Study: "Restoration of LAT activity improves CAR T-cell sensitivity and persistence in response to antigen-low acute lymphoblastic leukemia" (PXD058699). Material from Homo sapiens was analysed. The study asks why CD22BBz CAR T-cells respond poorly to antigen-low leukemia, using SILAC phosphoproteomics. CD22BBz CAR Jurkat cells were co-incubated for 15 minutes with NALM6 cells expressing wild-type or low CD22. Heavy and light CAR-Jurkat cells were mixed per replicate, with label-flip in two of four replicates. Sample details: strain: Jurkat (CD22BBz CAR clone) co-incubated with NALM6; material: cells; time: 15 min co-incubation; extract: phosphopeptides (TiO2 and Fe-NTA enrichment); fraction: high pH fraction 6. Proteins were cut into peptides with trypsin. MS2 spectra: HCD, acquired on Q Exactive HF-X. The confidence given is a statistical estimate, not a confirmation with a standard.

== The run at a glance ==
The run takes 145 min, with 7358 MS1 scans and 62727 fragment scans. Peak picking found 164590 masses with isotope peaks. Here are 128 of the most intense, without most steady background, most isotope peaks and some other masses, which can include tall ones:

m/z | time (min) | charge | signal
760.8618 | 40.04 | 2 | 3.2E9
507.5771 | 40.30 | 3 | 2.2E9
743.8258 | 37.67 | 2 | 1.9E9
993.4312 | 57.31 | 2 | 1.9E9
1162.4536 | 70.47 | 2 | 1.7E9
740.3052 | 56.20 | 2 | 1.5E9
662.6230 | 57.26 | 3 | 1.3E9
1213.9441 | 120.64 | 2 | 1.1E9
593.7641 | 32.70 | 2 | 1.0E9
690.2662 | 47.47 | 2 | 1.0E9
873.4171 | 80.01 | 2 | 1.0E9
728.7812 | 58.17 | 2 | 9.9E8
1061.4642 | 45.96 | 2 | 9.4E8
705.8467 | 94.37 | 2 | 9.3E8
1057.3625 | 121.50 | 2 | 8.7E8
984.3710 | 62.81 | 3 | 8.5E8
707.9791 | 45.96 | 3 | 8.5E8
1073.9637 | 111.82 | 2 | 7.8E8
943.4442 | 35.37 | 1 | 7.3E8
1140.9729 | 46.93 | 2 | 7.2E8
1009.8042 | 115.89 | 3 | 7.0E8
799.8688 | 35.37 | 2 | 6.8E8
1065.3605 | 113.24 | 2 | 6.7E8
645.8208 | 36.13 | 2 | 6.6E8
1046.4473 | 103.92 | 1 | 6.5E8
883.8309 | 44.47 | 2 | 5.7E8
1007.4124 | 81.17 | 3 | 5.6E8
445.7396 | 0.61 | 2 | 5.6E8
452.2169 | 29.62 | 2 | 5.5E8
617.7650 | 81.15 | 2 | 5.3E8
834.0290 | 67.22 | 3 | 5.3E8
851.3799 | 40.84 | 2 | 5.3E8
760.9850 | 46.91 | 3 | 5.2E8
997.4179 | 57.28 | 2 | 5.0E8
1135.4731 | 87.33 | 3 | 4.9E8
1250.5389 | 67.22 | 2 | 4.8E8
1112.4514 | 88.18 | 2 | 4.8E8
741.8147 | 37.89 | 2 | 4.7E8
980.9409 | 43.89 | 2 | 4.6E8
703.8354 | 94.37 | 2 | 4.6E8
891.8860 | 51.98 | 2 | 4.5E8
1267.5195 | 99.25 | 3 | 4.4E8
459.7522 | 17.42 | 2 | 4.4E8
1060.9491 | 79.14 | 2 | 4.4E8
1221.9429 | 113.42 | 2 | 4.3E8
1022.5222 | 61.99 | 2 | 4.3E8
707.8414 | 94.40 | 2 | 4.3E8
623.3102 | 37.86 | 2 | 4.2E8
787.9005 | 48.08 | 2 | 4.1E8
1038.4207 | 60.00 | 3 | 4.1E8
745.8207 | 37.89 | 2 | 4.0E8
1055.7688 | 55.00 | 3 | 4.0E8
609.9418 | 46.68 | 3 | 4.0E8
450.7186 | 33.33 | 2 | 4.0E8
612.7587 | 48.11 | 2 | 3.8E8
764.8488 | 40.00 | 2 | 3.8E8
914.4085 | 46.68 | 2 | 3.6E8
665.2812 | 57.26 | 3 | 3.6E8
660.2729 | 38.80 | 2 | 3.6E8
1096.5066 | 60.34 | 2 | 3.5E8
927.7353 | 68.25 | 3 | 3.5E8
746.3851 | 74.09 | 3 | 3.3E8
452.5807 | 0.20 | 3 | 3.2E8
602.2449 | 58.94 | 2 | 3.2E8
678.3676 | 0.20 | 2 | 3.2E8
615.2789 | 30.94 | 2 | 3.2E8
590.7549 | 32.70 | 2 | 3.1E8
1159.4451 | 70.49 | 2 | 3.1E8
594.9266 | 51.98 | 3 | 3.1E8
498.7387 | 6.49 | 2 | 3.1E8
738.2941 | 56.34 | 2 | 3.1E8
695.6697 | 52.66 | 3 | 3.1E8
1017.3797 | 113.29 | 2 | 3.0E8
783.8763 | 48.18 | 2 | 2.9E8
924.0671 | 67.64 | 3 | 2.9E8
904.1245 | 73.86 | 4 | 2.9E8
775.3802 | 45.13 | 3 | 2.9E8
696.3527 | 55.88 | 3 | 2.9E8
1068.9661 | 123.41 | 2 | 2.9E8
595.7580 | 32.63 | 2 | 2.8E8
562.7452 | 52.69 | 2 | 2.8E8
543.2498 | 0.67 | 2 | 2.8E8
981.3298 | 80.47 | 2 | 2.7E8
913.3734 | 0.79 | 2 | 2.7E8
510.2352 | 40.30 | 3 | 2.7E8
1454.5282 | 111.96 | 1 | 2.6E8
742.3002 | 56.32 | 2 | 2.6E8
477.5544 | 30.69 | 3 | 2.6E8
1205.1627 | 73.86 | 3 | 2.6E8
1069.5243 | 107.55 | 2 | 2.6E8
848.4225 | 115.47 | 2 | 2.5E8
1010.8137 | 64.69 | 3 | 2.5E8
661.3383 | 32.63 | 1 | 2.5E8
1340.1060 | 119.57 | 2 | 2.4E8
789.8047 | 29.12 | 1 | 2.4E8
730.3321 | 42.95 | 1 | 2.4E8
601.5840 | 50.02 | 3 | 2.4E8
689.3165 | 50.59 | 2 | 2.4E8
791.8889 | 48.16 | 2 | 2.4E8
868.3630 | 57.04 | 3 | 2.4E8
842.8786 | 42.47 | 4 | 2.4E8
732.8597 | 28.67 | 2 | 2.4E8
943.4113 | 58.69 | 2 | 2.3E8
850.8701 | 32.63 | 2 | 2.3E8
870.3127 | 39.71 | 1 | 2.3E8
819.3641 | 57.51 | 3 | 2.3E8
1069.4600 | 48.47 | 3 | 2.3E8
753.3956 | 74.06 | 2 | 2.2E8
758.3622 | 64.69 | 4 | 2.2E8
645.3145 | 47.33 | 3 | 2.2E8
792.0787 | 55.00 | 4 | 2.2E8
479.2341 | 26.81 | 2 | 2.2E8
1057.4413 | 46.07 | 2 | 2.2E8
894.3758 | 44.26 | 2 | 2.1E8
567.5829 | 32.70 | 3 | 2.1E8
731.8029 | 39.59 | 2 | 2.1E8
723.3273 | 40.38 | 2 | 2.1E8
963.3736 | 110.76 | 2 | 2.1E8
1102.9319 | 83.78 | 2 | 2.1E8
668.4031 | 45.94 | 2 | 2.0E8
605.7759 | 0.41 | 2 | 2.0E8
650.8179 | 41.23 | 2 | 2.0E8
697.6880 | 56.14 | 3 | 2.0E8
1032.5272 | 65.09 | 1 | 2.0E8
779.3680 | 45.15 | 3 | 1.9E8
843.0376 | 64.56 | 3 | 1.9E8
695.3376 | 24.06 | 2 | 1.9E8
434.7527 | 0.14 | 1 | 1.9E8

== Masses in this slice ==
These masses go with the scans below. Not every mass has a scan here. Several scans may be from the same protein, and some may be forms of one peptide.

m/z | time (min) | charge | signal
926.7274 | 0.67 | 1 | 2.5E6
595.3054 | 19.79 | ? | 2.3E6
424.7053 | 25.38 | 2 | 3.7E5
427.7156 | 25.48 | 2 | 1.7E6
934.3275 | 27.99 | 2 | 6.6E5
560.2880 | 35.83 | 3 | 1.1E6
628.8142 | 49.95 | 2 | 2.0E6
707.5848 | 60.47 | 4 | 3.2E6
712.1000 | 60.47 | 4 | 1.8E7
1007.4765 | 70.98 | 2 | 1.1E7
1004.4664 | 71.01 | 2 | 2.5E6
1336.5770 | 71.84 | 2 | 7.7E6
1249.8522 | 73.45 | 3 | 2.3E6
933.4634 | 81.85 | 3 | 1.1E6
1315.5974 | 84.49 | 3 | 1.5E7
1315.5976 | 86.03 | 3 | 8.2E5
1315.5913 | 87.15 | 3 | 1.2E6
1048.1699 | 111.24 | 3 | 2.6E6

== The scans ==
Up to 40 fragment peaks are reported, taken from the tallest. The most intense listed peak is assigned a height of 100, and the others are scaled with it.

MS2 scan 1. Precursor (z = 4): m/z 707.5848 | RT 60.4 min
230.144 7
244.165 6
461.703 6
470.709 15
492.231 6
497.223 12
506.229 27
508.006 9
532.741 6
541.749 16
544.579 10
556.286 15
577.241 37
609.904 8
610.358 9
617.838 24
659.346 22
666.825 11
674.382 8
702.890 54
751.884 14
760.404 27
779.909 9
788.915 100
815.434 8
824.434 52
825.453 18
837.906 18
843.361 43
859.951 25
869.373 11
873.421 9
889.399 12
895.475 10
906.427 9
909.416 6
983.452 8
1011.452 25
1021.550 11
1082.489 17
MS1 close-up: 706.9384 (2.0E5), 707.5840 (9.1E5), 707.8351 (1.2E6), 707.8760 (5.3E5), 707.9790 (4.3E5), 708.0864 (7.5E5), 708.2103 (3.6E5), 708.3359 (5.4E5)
What it could be: {"DGGGVRDEGPAAAGDGLGRPLGPTPSQS[Phospho]R": "possible", "DGGGVRDEGPAAAGDGLGRPLGPTPS[Phospho]QSR": "possible", "DGGGVRDEGPAAAGDGLGRPLGPT[Phospho]PSQSR": "unlikely"}
The doubt is over which residue is modified.
Fragment annotation (top candidate): y(16)-H3PO4^2+ = 788.915 | y(14)-H3PO4^2+ = 702.890 | y(17)-H3PO4^2+ = 824.434 | b(9) = 843.361 | b(11)^2+ = 506.229 | y(15)-H3PO4^2+ = 760.404 | b(11) = 1011.452 | y(18)-H3PO4^2+ = 859.951 | y(12)-H3PO4^2+ = 617.838 | y(16)^2+ = 837.906 | b(12) = 1082.489 | b(12)^2+ = 541.749 | y(5)-H3PO4 = 556.286 | b(10)^2+ = 470.709 | y(14)^2+ = 751.884 | b(11)-H2O^2+ = 497.223 | y(10)-H3PO4 = 1021.550 | y(12)^2+ = 666.825 | y(19)-H3PO4^2+ = 895.475 | y(17)^2+ = 873.421 | a(11) = 983.452 | y(13)-H3PO4^2+ = 674.382 | b(10)-H2O^2+ = 461.703 | b(12)-H2O^2+ = 532.741

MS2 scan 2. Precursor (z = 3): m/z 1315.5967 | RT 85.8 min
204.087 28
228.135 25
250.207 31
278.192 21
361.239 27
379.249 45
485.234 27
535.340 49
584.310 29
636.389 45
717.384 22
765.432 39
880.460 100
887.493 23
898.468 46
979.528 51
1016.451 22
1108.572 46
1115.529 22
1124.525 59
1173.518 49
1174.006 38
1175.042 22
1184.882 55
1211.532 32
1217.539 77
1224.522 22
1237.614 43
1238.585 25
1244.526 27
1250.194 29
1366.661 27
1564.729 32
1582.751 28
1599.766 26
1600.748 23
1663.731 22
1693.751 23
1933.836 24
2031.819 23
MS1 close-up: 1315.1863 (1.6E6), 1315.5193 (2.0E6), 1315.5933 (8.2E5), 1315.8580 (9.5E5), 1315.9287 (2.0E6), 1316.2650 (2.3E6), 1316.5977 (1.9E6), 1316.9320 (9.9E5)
What it could be: {"VQGEAVSNIQENTQTPTVQEES[Phospho]EEEEVDETGVEVK[Label:2H(4)]": "probable"}
Fragment annotation: y(8) = 880.460 | y(20)-H3PO4^2+ = 1124.525 | y(9) = 979.528 | y(20)^2+ = 1173.518 | y(5) = 535.340 | y(10) = 1108.572 | b(9) = 898.468 | y(3) = 379.249 | y(6) = 636.389 | y(11) = 1237.614 | y(7) = 765.432 | y(14)-H3PO4 = 1564.729 | y(2) = 250.207 | b(6) = 584.310 | b(15)-NH3 = 1582.751 | b(5) = 485.234 | y(3)-H2O = 361.239 | y(12) = 1366.661 | b(15) = 1599.766 | b(2) = 228.135 | y(17)-NH3 = 2031.819 | y(15)-H3PO4 = 1693.751 | y(21)-H3PO4^2+ = 1175.042

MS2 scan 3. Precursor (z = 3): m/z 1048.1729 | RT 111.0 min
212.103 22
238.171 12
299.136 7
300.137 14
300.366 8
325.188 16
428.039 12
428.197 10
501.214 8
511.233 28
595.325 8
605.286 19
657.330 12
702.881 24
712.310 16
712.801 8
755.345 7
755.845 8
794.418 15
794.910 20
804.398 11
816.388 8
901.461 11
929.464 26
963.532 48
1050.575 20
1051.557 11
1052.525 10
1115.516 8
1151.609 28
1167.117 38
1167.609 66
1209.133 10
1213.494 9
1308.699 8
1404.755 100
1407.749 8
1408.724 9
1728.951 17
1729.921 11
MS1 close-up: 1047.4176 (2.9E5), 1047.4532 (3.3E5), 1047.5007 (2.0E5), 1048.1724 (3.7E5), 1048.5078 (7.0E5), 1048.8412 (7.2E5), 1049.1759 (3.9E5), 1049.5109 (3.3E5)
What it could be: {"NSPMAQT[Phospho]PPC[Carbamidomethyl]HLPNIPGVTSPGTLIEDSK[Label:2H(4)]": "probable"}
Fragment annotation: y(14) = 1404.755 | y(22)^2+ iso1 = 1167.609 | y(9) = 963.532 | y(22)^2+ = 1167.117 | y(11) = 1151.609 | y(14)^2+ = 702.881 | int(PN) = 212.103 | int(PPC[Carbamidomethyl]HL) = 605.286 | y(17) = 1728.951 | b(7)-H3PO4 = 712.310 | int(LPN) = 325.188 | int(PMA) = 300.137 | y(2) = 238.171 | int(PMAQ) = 428.197 | b(5) = 501.214 | y(5) = 595.325 | b(3) = 299.136

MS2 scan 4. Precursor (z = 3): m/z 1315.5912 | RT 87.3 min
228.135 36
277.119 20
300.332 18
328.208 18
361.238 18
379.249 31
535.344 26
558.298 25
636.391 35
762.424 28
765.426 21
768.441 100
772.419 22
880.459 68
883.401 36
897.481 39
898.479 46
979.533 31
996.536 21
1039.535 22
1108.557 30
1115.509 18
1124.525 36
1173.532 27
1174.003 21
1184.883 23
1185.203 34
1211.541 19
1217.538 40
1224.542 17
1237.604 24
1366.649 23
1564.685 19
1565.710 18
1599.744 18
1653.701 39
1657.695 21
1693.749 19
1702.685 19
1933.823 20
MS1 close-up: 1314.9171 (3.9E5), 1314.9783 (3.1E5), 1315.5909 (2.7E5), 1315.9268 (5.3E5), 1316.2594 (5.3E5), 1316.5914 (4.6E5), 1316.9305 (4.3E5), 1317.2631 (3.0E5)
Same precursor as scan 2. The peaks in common include scan 2's y(5), y(6), y(7), y(8), y(9), y(10), y(11) and y(12).
What it could be: {"VQGEAVSNIQENTQTPTVQEES[Phospho]EEEEVDETGVEVK[Label:2H(4)]": "likely", "VQGEAVSNIQENTQTPT[Phospho]VQEESEEEEVDETGVEVK[Label:2H(4)]": "unlikely"}
The doubt is over which residue is modified.
Fragment annotation (top candidate): y(8) = 880.459 | b(9) = 898.479 | b(2) = 228.135 | y(20)-H3PO4^2+ = 1124.525 | y(6) = 636.391 | y(3) = 379.249 | y(9) = 979.533 | y(10) = 1108.557 | y(5) = 535.344 | y(11) = 1237.604 | y(12) = 1366.649 | y(7) = 765.426 | y(15)-H3PO4 = 1693.749 | b(15) = 1599.744 | y(3)-H2O = 361.238

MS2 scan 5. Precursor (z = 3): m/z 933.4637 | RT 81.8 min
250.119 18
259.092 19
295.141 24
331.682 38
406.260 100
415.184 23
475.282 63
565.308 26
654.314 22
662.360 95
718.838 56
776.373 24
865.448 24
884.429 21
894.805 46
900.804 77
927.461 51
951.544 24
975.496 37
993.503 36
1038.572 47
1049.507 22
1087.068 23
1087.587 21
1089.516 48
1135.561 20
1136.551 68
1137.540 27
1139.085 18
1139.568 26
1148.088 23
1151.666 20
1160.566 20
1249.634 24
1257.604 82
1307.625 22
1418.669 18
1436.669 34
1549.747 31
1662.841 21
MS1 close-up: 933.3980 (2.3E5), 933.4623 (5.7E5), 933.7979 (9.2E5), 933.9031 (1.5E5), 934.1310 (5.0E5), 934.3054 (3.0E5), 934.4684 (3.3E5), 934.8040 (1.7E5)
What it could be: {"EGLDISHLQGQEELLSSQEK[Label:2H(4)]S[Phospho]PGTK[Label:2H(4)]": "probable"}
Fragment annotation: y(4) = 406.260 | parent-H3PO4^3+ = 900.804 | y(10) = 1136.551 | y(5)-H3PO4 = 475.282 | b(13)^2+ = 718.838 | parent-H2O^3+ = 927.461 | y(10)-H3PO4 = 1038.572 | b(9)-H2O = 975.496 | b(9) = 993.503 | b(13) = 1436.669 | b(14) = 1549.747 | b(8) = 865.448 | y(11) = 1249.634 | y(9)-H3PO4 = 951.544 | b(4) = 415.184 | b(21)-H3PO4^2+ = 1148.088 | y(20)-H3PO4^2+ = 1087.068 | b(12)^2+ = 654.314 | b(12) = 1307.625 | y(9) = 1049.507 | b(15) = 1662.841 | b(11)-H2O = 1160.566 | y(11)-H3PO4 = 1151.666 | int(EE) = 259.092 | b(13)-H2O = 1418.669

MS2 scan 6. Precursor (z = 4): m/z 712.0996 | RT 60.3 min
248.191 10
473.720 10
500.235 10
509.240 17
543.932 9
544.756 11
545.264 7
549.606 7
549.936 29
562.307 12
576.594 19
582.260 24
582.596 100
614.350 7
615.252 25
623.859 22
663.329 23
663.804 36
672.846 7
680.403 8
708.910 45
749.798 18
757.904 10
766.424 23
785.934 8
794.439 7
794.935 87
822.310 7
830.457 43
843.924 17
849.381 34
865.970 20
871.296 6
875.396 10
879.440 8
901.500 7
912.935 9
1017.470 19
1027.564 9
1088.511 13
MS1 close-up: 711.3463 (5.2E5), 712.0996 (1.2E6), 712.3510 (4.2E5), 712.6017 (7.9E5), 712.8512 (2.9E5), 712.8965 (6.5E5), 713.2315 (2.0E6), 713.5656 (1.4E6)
What it could be: {"DGGGVR[Label:13C(6)]DEGPAAAGDGLGR[Label:13C(6)]PLGPTPSQS[Phospho]R[Label:13C(6)]": "possible", "DGGGVR[Label:13C(6)]DEGPAAAGDGLGR[Label:13C(6)]PLGPTPS[Phospho]QSR[Label:13C(6)]": "possible", "DGGGVR[Label:13C(6)]DEGPAAAGDGLGR[Label:13C(6)]PLGPT[Phospho]PSQSR[Label:13C(6)]": "unlikely"}
The doubt is over which residue is modified.
Fragment annotation (top candidate): y(16)-H3PO4^2+ = 794.935 | y(14)-H3PO4^2+ = 708.910 | y(17)-H3PO4^2+ = 830.457 | b(9) = 849.381 | y(15)-H3PO4^2+ = 766.424 | y(12)-H3PO4^2+ = 623.859 | y(18)-H3PO4^2+ = 865.970 | b(11) = 1017.470 | b(11)^2+ = 509.240 | y(16)^2+ = 843.924 | b(12) = 1088.511 | y(5)-H3PO4 = 562.307 | b(12)^2+ = 544.756 | b(10)^2+ = 473.720 | y(14)^2+ = 757.904 | b(11)-H2O^2+ = 500.235 | y(10)-H3PO4 = 1027.564 | y(17)^2+ = 879.440 | y(13)-H3PO4^2+ = 680.403 | y(12)^2+ = 672.846

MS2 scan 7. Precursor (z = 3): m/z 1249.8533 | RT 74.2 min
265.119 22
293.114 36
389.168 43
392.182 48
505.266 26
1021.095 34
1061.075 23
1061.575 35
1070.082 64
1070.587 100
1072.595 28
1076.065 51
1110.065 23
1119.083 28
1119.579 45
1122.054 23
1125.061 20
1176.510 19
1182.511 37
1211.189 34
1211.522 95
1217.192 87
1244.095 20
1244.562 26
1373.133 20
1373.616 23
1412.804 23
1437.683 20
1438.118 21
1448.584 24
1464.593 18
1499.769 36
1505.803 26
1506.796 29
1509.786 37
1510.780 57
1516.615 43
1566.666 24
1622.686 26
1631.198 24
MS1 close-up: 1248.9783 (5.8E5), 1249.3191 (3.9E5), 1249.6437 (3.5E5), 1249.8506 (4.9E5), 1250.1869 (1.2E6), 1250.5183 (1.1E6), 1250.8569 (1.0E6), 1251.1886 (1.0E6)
What it could be: {"EYVLLHESSDTSEIDR[Label:13C(6)]K[Label:2H(4)]DDEDEEEEEEVS[Phospho]DS": "likely", "EYVLLHESSDTSEIDR[Label:13C(6)]K[Label:2H(4)]DDEDEEEEEEVSDS[Phospho]": "unlikely"}
The doubt is over which residue is modified.
Fragment annotation (top candidate): parent-H3PO4^3+ = 1217.192 | b(3) = 392.182 | y(4)-H3PO4 = 389.168 | y(26)-H3PO4^2+ = 1516.615 | b(2) = 293.114 | b(27)-NH3^2+ = 1622.686 | b(4) = 505.266 | b(27)^2+ = 1631.198 | b(26)^2+ = 1566.666 | b(19)^2+ = 1122.054 | a(2) = 265.119 | b(23)^2+ = 1373.133 | b(21)^2+ = 1244.095

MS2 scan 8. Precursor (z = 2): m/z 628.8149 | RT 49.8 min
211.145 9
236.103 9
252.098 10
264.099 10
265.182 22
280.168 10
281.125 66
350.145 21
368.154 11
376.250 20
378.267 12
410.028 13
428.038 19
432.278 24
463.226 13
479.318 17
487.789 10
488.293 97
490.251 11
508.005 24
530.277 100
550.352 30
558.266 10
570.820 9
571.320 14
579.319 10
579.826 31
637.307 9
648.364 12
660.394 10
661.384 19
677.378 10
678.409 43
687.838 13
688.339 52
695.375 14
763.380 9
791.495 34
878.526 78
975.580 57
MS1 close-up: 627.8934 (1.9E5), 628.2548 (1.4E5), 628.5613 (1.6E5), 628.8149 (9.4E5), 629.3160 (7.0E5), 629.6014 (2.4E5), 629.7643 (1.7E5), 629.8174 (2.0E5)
What it could be: {"S[Phospho]NPSIQATLNK[Label:2H(4)]": "confident"}
Fragment annotation: y(9)^2+ = 488.293 | y(8) = 878.526 | b(3)-H3PO4 = 281.125 | y(9) = 975.580 | y(6) = 678.409 | y(7) = 791.495 | parent-H3PO4^2+ = 579.826 | y(5) = 550.352 | y(2) = 265.182 | y(6)-NH3 = 661.384 | y(4) = 479.318 | y(3) = 378.267 | b(4)-H3PO4 = 368.154 | y(6)-H2O = 660.394

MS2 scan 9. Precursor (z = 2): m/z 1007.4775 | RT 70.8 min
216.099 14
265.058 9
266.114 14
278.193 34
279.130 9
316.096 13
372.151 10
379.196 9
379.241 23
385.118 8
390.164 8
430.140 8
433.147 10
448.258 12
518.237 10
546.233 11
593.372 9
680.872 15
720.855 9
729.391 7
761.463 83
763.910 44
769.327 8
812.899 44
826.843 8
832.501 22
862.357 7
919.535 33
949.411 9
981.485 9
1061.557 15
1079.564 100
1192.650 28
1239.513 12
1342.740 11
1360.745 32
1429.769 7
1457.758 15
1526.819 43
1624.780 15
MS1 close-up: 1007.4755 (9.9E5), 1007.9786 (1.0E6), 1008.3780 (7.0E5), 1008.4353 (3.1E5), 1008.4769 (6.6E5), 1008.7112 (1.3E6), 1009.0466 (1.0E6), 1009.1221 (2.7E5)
What it could be: {"SSSQPS[Phospho]PAIC[Carbamidomethyl]SAPATLTPR[Label:13C(6)]": "confident"}
Fragment annotation: y(10) = 1079.564 | y(7) = 761.463 | y(15)-H3PO4^2+ = 763.910 | y(15)^2+ = 812.899 | y(15)-H3PO4 = 1526.819 | y(2) = 278.193 | y(9) = 919.535 | y(13) = 1360.745 | y(11) = 1192.650 | y(3) = 379.241 | y(8) = 832.501 | y(10)-H2O = 1061.557 | y(13)^2+ = 680.872 | y(15) = 1624.780 | int(SQ) = 216.099 | y(13)-H2O = 1342.740 | int(PS[Phospho]PAI) = 546.233 | int(PS[Phospho]PA) = 433.147 | b(4)-H2O = 372.151 | y(5) = 593.372 | int(PS[Phospho]) = 265.058 | b(4) = 390.164 | y(14)-H3PO4 = 1429.769

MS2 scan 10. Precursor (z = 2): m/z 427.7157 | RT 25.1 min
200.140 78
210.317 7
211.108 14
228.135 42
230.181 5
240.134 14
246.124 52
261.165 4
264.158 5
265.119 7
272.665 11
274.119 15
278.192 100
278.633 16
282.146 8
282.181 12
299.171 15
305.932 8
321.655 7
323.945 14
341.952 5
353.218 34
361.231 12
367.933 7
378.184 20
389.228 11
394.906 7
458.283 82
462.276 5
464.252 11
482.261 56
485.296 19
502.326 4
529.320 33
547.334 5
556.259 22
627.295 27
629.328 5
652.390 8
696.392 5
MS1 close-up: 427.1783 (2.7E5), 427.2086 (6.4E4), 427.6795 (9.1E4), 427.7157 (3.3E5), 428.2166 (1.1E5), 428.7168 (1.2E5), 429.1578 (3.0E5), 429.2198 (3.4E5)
What it could be: {"NLAPT[Phospho]PR[Label:13C(6)]": "confident"}
Fragment annotation: y(2) = 278.192 | y(4)-H3PO4 = 458.283 | a(2) = 200.140 | b(2) = 228.135 | y(5)-H3PO4 = 529.320 | y(5) = 627.295 | y(4) = 556.259 | y(4)^2+ = 278.633 | b(3) = 299.171 | b(2)-NH3 = 211.108 | y(3)-H3PO4 = 361.231 | int(LAP) = 282.181 | b(3)-NH3 = 282.146 | y(2)-NH3 = 261.165

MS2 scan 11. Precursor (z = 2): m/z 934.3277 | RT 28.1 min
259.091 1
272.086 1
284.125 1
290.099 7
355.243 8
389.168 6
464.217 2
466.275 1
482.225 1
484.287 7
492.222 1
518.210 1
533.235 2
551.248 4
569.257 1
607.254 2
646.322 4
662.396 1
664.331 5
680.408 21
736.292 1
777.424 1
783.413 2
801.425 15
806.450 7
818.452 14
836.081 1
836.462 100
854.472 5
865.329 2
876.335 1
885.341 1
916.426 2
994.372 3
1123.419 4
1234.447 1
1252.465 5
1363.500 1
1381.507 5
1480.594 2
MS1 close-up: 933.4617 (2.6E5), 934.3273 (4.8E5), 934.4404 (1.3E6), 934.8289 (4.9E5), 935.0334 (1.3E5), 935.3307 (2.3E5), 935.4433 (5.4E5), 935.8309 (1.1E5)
What it could be: {"K[Label:2H(4)]DDEDEEEEEEVS[Phospho]DS": "likely", "K[Label:2H(4)]DDEDEEEEEEVSDS[Phospho]": "unlikely"}
The doubt is over which residue is modified.
Fragment annotation (top candidate): y(3)-H3PO4 = 290.099 | y(4)-H3PO4 = 389.168 | b(11) = 1381.507 | b(10) = 1252.465 | b(9) = 1123.419 | b(8) = 994.372 | b(7) = 865.329 | b(5) = 607.254 | b(6) = 736.292 | y(5)-H3PO4 = 518.210 | parent-H3PO4^2+ = 885.341 | b(11)-H2O = 1363.500 | b(4) = 492.222 | b(10)-H2O = 1234.447

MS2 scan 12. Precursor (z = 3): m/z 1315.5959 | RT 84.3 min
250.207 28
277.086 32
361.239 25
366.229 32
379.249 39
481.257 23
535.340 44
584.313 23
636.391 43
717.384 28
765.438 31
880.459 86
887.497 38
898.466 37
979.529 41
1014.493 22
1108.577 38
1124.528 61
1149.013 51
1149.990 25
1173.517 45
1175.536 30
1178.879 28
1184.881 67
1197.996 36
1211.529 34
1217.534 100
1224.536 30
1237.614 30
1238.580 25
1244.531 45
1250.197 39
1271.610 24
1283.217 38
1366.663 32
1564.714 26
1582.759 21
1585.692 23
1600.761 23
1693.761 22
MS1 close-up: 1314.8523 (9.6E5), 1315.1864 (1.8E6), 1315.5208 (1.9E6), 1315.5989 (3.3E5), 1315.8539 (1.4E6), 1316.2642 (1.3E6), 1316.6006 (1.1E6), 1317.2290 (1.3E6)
The same precursor as scan 2. The peaks in common include that scan's y(6), y(7), y(8), y(9), y(10), y(11), y(12) and y(20)^2+.
What it could be: {"VQGEAVSNIQENTQTPTVQEES[Phospho]EEEEVDETGVEVK[Label:2H(4)]": "likely", "VQGEAVSNIQENTQTPT[Phospho]VQEESEEEEVDETGVEVK[Label:2H(4)]": "unlikely"}
The doubt is over which residue is modified.
Fragment annotation (top candidate): y(8) = 880.459 | y(20)-H3PO4^2+ = 1124.528 | y(20)^2+ = 1173.517 | y(5) = 535.340 | y(6) = 636.391 | y(9) = 979.529 | y(3) = 379.249 | y(10) = 1108.577 | b(9) = 898.466 | y(12) = 1366.663 | y(7) = 765.438 | y(11) = 1237.614 | y(2) = 250.207 | y(14)-H3PO4 = 1564.714 | y(3)-H2O = 361.239 | y(9)-H2O^2+ = 481.257 | b(6) = 584.313 | y(15)-H3PO4 = 1693.761 | b(15)-NH3 = 1582.759

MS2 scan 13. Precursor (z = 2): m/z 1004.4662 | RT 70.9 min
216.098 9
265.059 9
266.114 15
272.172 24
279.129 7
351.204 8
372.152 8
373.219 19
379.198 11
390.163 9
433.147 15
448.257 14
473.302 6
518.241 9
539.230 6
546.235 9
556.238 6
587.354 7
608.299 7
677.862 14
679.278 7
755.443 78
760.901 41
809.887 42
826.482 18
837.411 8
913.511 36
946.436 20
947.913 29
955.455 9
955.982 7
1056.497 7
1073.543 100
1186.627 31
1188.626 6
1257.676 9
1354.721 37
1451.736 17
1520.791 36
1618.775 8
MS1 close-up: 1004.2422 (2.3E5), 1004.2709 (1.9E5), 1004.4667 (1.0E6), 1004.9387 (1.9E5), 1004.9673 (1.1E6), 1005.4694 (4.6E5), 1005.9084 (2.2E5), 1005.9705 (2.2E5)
Compared with scan 9, the neutral mass is about 6.02 Da lighter. Shared peaks include scan 9's b(4). Shifted by that mass: that scan's y(2) to 272.172, y(3) to 373.219, y(5) to 587.354, y(7) to 755.443, y(8) to 826.482.
What it could be: {"SSSQPS[Phospho]PAIC[Carbamidomethyl]SAPATLTPR": "confident"}
Fragment annotation: y(10) = 1073.543 | y(7) = 755.443 | y(15)^2+ = 809.887 | y(15)-H3PO4^2+ = 760.901 | y(13) = 1354.721 | y(15)-H3PO4 = 1520.791 | y(9) = 913.511 | y(11) = 1186.627 | y(2) = 272.172 | y(3) = 373.219 | y(8) = 826.482 | int(PS[Phospho]PA) = 433.147 | y(9)-H2O^2+ = 448.257 | y(13)^2+ = 677.862 | b(4) = 390.163 | int(PS[Phospho]) = 265.059 | int(PS[Phospho]PAI) = 546.235 | int(SQ) = 216.098 | y(15) = 1618.775 | b(4)-H2O = 372.152 | b(9)-H3PO4 = 837.411 | y(5) = 587.354 | b(6)-H3PO4 = 556.238

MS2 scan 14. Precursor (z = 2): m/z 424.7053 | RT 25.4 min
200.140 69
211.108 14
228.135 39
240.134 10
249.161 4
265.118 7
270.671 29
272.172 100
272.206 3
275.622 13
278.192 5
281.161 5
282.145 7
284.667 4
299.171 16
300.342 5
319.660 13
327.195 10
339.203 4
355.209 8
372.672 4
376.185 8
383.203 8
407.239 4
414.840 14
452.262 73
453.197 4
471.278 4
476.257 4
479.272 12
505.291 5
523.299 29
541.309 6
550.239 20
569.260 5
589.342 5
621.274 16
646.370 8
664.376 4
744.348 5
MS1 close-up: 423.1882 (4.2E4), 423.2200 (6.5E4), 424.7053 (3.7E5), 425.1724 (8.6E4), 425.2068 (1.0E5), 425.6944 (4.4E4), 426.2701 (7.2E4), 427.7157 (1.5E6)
Relative to scan 10, this peptide measures about 6.02 Da lighter. Recurring here: that scan's b(2) and b(3). Shifted by that mass, divided by the ion's charge: scan 10's y(2) to 272.172, y(4) to 550.239, y(4)^2+ to 275.622, y(5) to 621.274.
What it could be: {"NLAPT[Phospho]PR": "confident"}
Fragment annotation: y(2) = 272.172 | y(4)-H3PO4 = 452.262 | a(2) = 200.140 | b(2) = 228.135 | y(5)-H3PO4 = 523.299 | y(4) = 550.239 | b(3) = 299.171 | y(5) = 621.274 | b(2)-NH3 = 211.108 | y(4)^2+ = 275.622 | y(3)-H3PO4 = 355.209 | b(3)-NH3 = 282.145 | b(3)-H2O = 281.161

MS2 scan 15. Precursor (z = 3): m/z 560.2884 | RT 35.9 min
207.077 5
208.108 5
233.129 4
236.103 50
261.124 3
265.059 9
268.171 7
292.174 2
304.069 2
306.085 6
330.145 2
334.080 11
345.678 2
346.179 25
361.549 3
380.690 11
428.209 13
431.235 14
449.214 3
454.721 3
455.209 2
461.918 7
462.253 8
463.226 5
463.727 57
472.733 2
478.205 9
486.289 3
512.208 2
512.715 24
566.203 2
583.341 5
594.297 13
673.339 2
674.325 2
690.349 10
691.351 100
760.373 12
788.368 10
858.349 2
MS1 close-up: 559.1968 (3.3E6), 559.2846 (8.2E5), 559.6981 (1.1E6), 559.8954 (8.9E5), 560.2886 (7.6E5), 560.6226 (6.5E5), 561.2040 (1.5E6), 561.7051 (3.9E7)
What it could be: unknown

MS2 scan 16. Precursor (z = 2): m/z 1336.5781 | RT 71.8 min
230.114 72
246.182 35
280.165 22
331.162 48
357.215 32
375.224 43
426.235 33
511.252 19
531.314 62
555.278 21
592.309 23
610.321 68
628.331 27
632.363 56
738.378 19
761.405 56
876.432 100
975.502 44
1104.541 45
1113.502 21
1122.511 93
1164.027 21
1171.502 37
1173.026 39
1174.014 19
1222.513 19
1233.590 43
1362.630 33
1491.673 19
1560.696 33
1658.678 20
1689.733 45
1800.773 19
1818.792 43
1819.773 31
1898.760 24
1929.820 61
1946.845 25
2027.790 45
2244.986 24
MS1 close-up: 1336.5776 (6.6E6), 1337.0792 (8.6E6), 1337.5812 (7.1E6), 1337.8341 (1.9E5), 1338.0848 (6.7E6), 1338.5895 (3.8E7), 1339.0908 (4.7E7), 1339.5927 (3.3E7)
What it could be: {"TQTPTVQEES[Phospho]EEEEVDETGVEVK": "confident"}
Fragment annotation: y(8) = 876.432 | y(20)-H3PO4^2+ = 1122.511 | b(2) = 230.114 | b(6)-H2O = 610.321 | y(5) = 531.314 | y(6) = 632.363 | y(7) = 761.405 | b(3) = 331.162 | y(15)-H3PO4 = 1689.733 | y(17)-NH3 = 2027.790 | y(10) = 1104.541 | y(9) = 975.502 | y(3) = 375.224 | y(16)-H3PO4 = 1818.792 | y(11) = 1233.590 | y(21)-H3PO4^2+ = 1173.026 | y(20)^2+ = 1171.502 | y(2) = 246.182 | int(PTVQ) = 426.235 | y(12) = 1362.630 | y(14)-H3PO4 = 1560.696 | y(3)-H2O = 357.215 | b(6) = 628.331 | y(17)-H3PO4 = 1946.845 | y(16)-H2O = 1898.760 | int(PTVQE) = 555.278 | y(14) = 1658.678 | b(5)-H2O = 511.252 | b(7)-H2O = 738.378 | y(13) = 1491.673

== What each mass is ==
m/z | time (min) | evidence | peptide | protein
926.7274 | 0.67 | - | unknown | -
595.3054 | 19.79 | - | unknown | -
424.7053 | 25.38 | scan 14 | NLAPT[Phospho]PR | IRF2BP1
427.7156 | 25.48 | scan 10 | NLAPT[Phospho]PR[Label:13C(6)] | IRF2BP1
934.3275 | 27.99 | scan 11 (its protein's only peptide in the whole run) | K[Label:2H(4)]DDEDEEEEEEVS[Phospho]DS (site uncertain) | SNIP1 (rests on one peptide)
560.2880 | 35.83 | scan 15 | unknown | -
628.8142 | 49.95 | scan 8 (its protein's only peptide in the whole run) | S[Phospho]NPSIQATLNK[Label:2H(4)] | CRTC3 (rests on one peptide)
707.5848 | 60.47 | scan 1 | DGGGVRDEGPAAAGDGLGRPLGPTPSQS[Phospho]R (site uncertain) | SLC12A2
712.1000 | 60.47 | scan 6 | DGGGVR[Label:13C(6)]DEGPAAAGDGLGR[Label:13C(6)]PLGPTPSQS[Phospho]R[Label:13C(6)] (site uncertain) | SLC12A2
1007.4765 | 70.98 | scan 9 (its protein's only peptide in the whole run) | SSSQPS[Phospho]PAIC[Carbamidomethyl]SAPATLTPR[Label:13C(6)] | ACD (rests on one peptide)
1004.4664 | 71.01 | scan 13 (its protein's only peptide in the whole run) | SSSQPS[Phospho]PAIC[Carbamidomethyl]SAPATLTPR | ACD (rests on one peptide)
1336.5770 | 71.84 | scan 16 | TQTPTVQEES[Phospho]EEEEVDETGVEVK | NACA (or a close relative)
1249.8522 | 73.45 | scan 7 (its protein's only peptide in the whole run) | EYVLLHESSDTSEIDR[Label:13C(6)]K[Label:2H(4)]DDEDEEEEEEVS[Phospho]DS (site uncertain) | SNIP1 (rests on one peptide)
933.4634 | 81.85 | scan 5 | EGLDISHLQGQEELLSSQEK[Label:2H(4)]S[Phospho]PGTK[Label:2H(4)] | SLC12A2
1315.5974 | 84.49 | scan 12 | VQGEAVSNIQENTQTPTVQEES[Phospho]EEEEVDETGVEVK[Label:2H(4)] (site uncertain) | NACA
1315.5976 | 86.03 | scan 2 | VQGEAVSNIQENTQTPTVQEES[Phospho]EEEEVDETGVEVK[Label:2H(4)] | NACA
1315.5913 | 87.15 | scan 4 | VQGEAVSNIQENTQTPTVQEES[Phospho]EEEEVDETGVEVK[Label:2H(4)] (site uncertain) | NACA
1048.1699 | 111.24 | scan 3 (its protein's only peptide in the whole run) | NSPMAQT[Phospho]PPC[Carbamidomethyl]HLPNIPGVTSPGTLIEDSK[Label:2H(4)] | EIF4EBP2 (rests on one peptide)

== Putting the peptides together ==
- Scans 1, 5 and 6: 2 peptides of Solute carrier family 12 member 2 (SLC12A2, P55011). These scans cover residues 52-80 and 924-948 of its 1212 residues.
- Scans 2, 4, 12 and 16: 2 peptides of Nascent polypeptide-associated complex subunit alpha (NACA, Q13765). These scans cover residues 145-179 of its 215 residues. 1 of the peptides could also come from a close relative.
- Scans 7 and 11: 2 peptides of Smad nuclear-interacting protein 1 (SNIP1, Q8TAD8). These scans cover residues 366-396 of its 396 residues.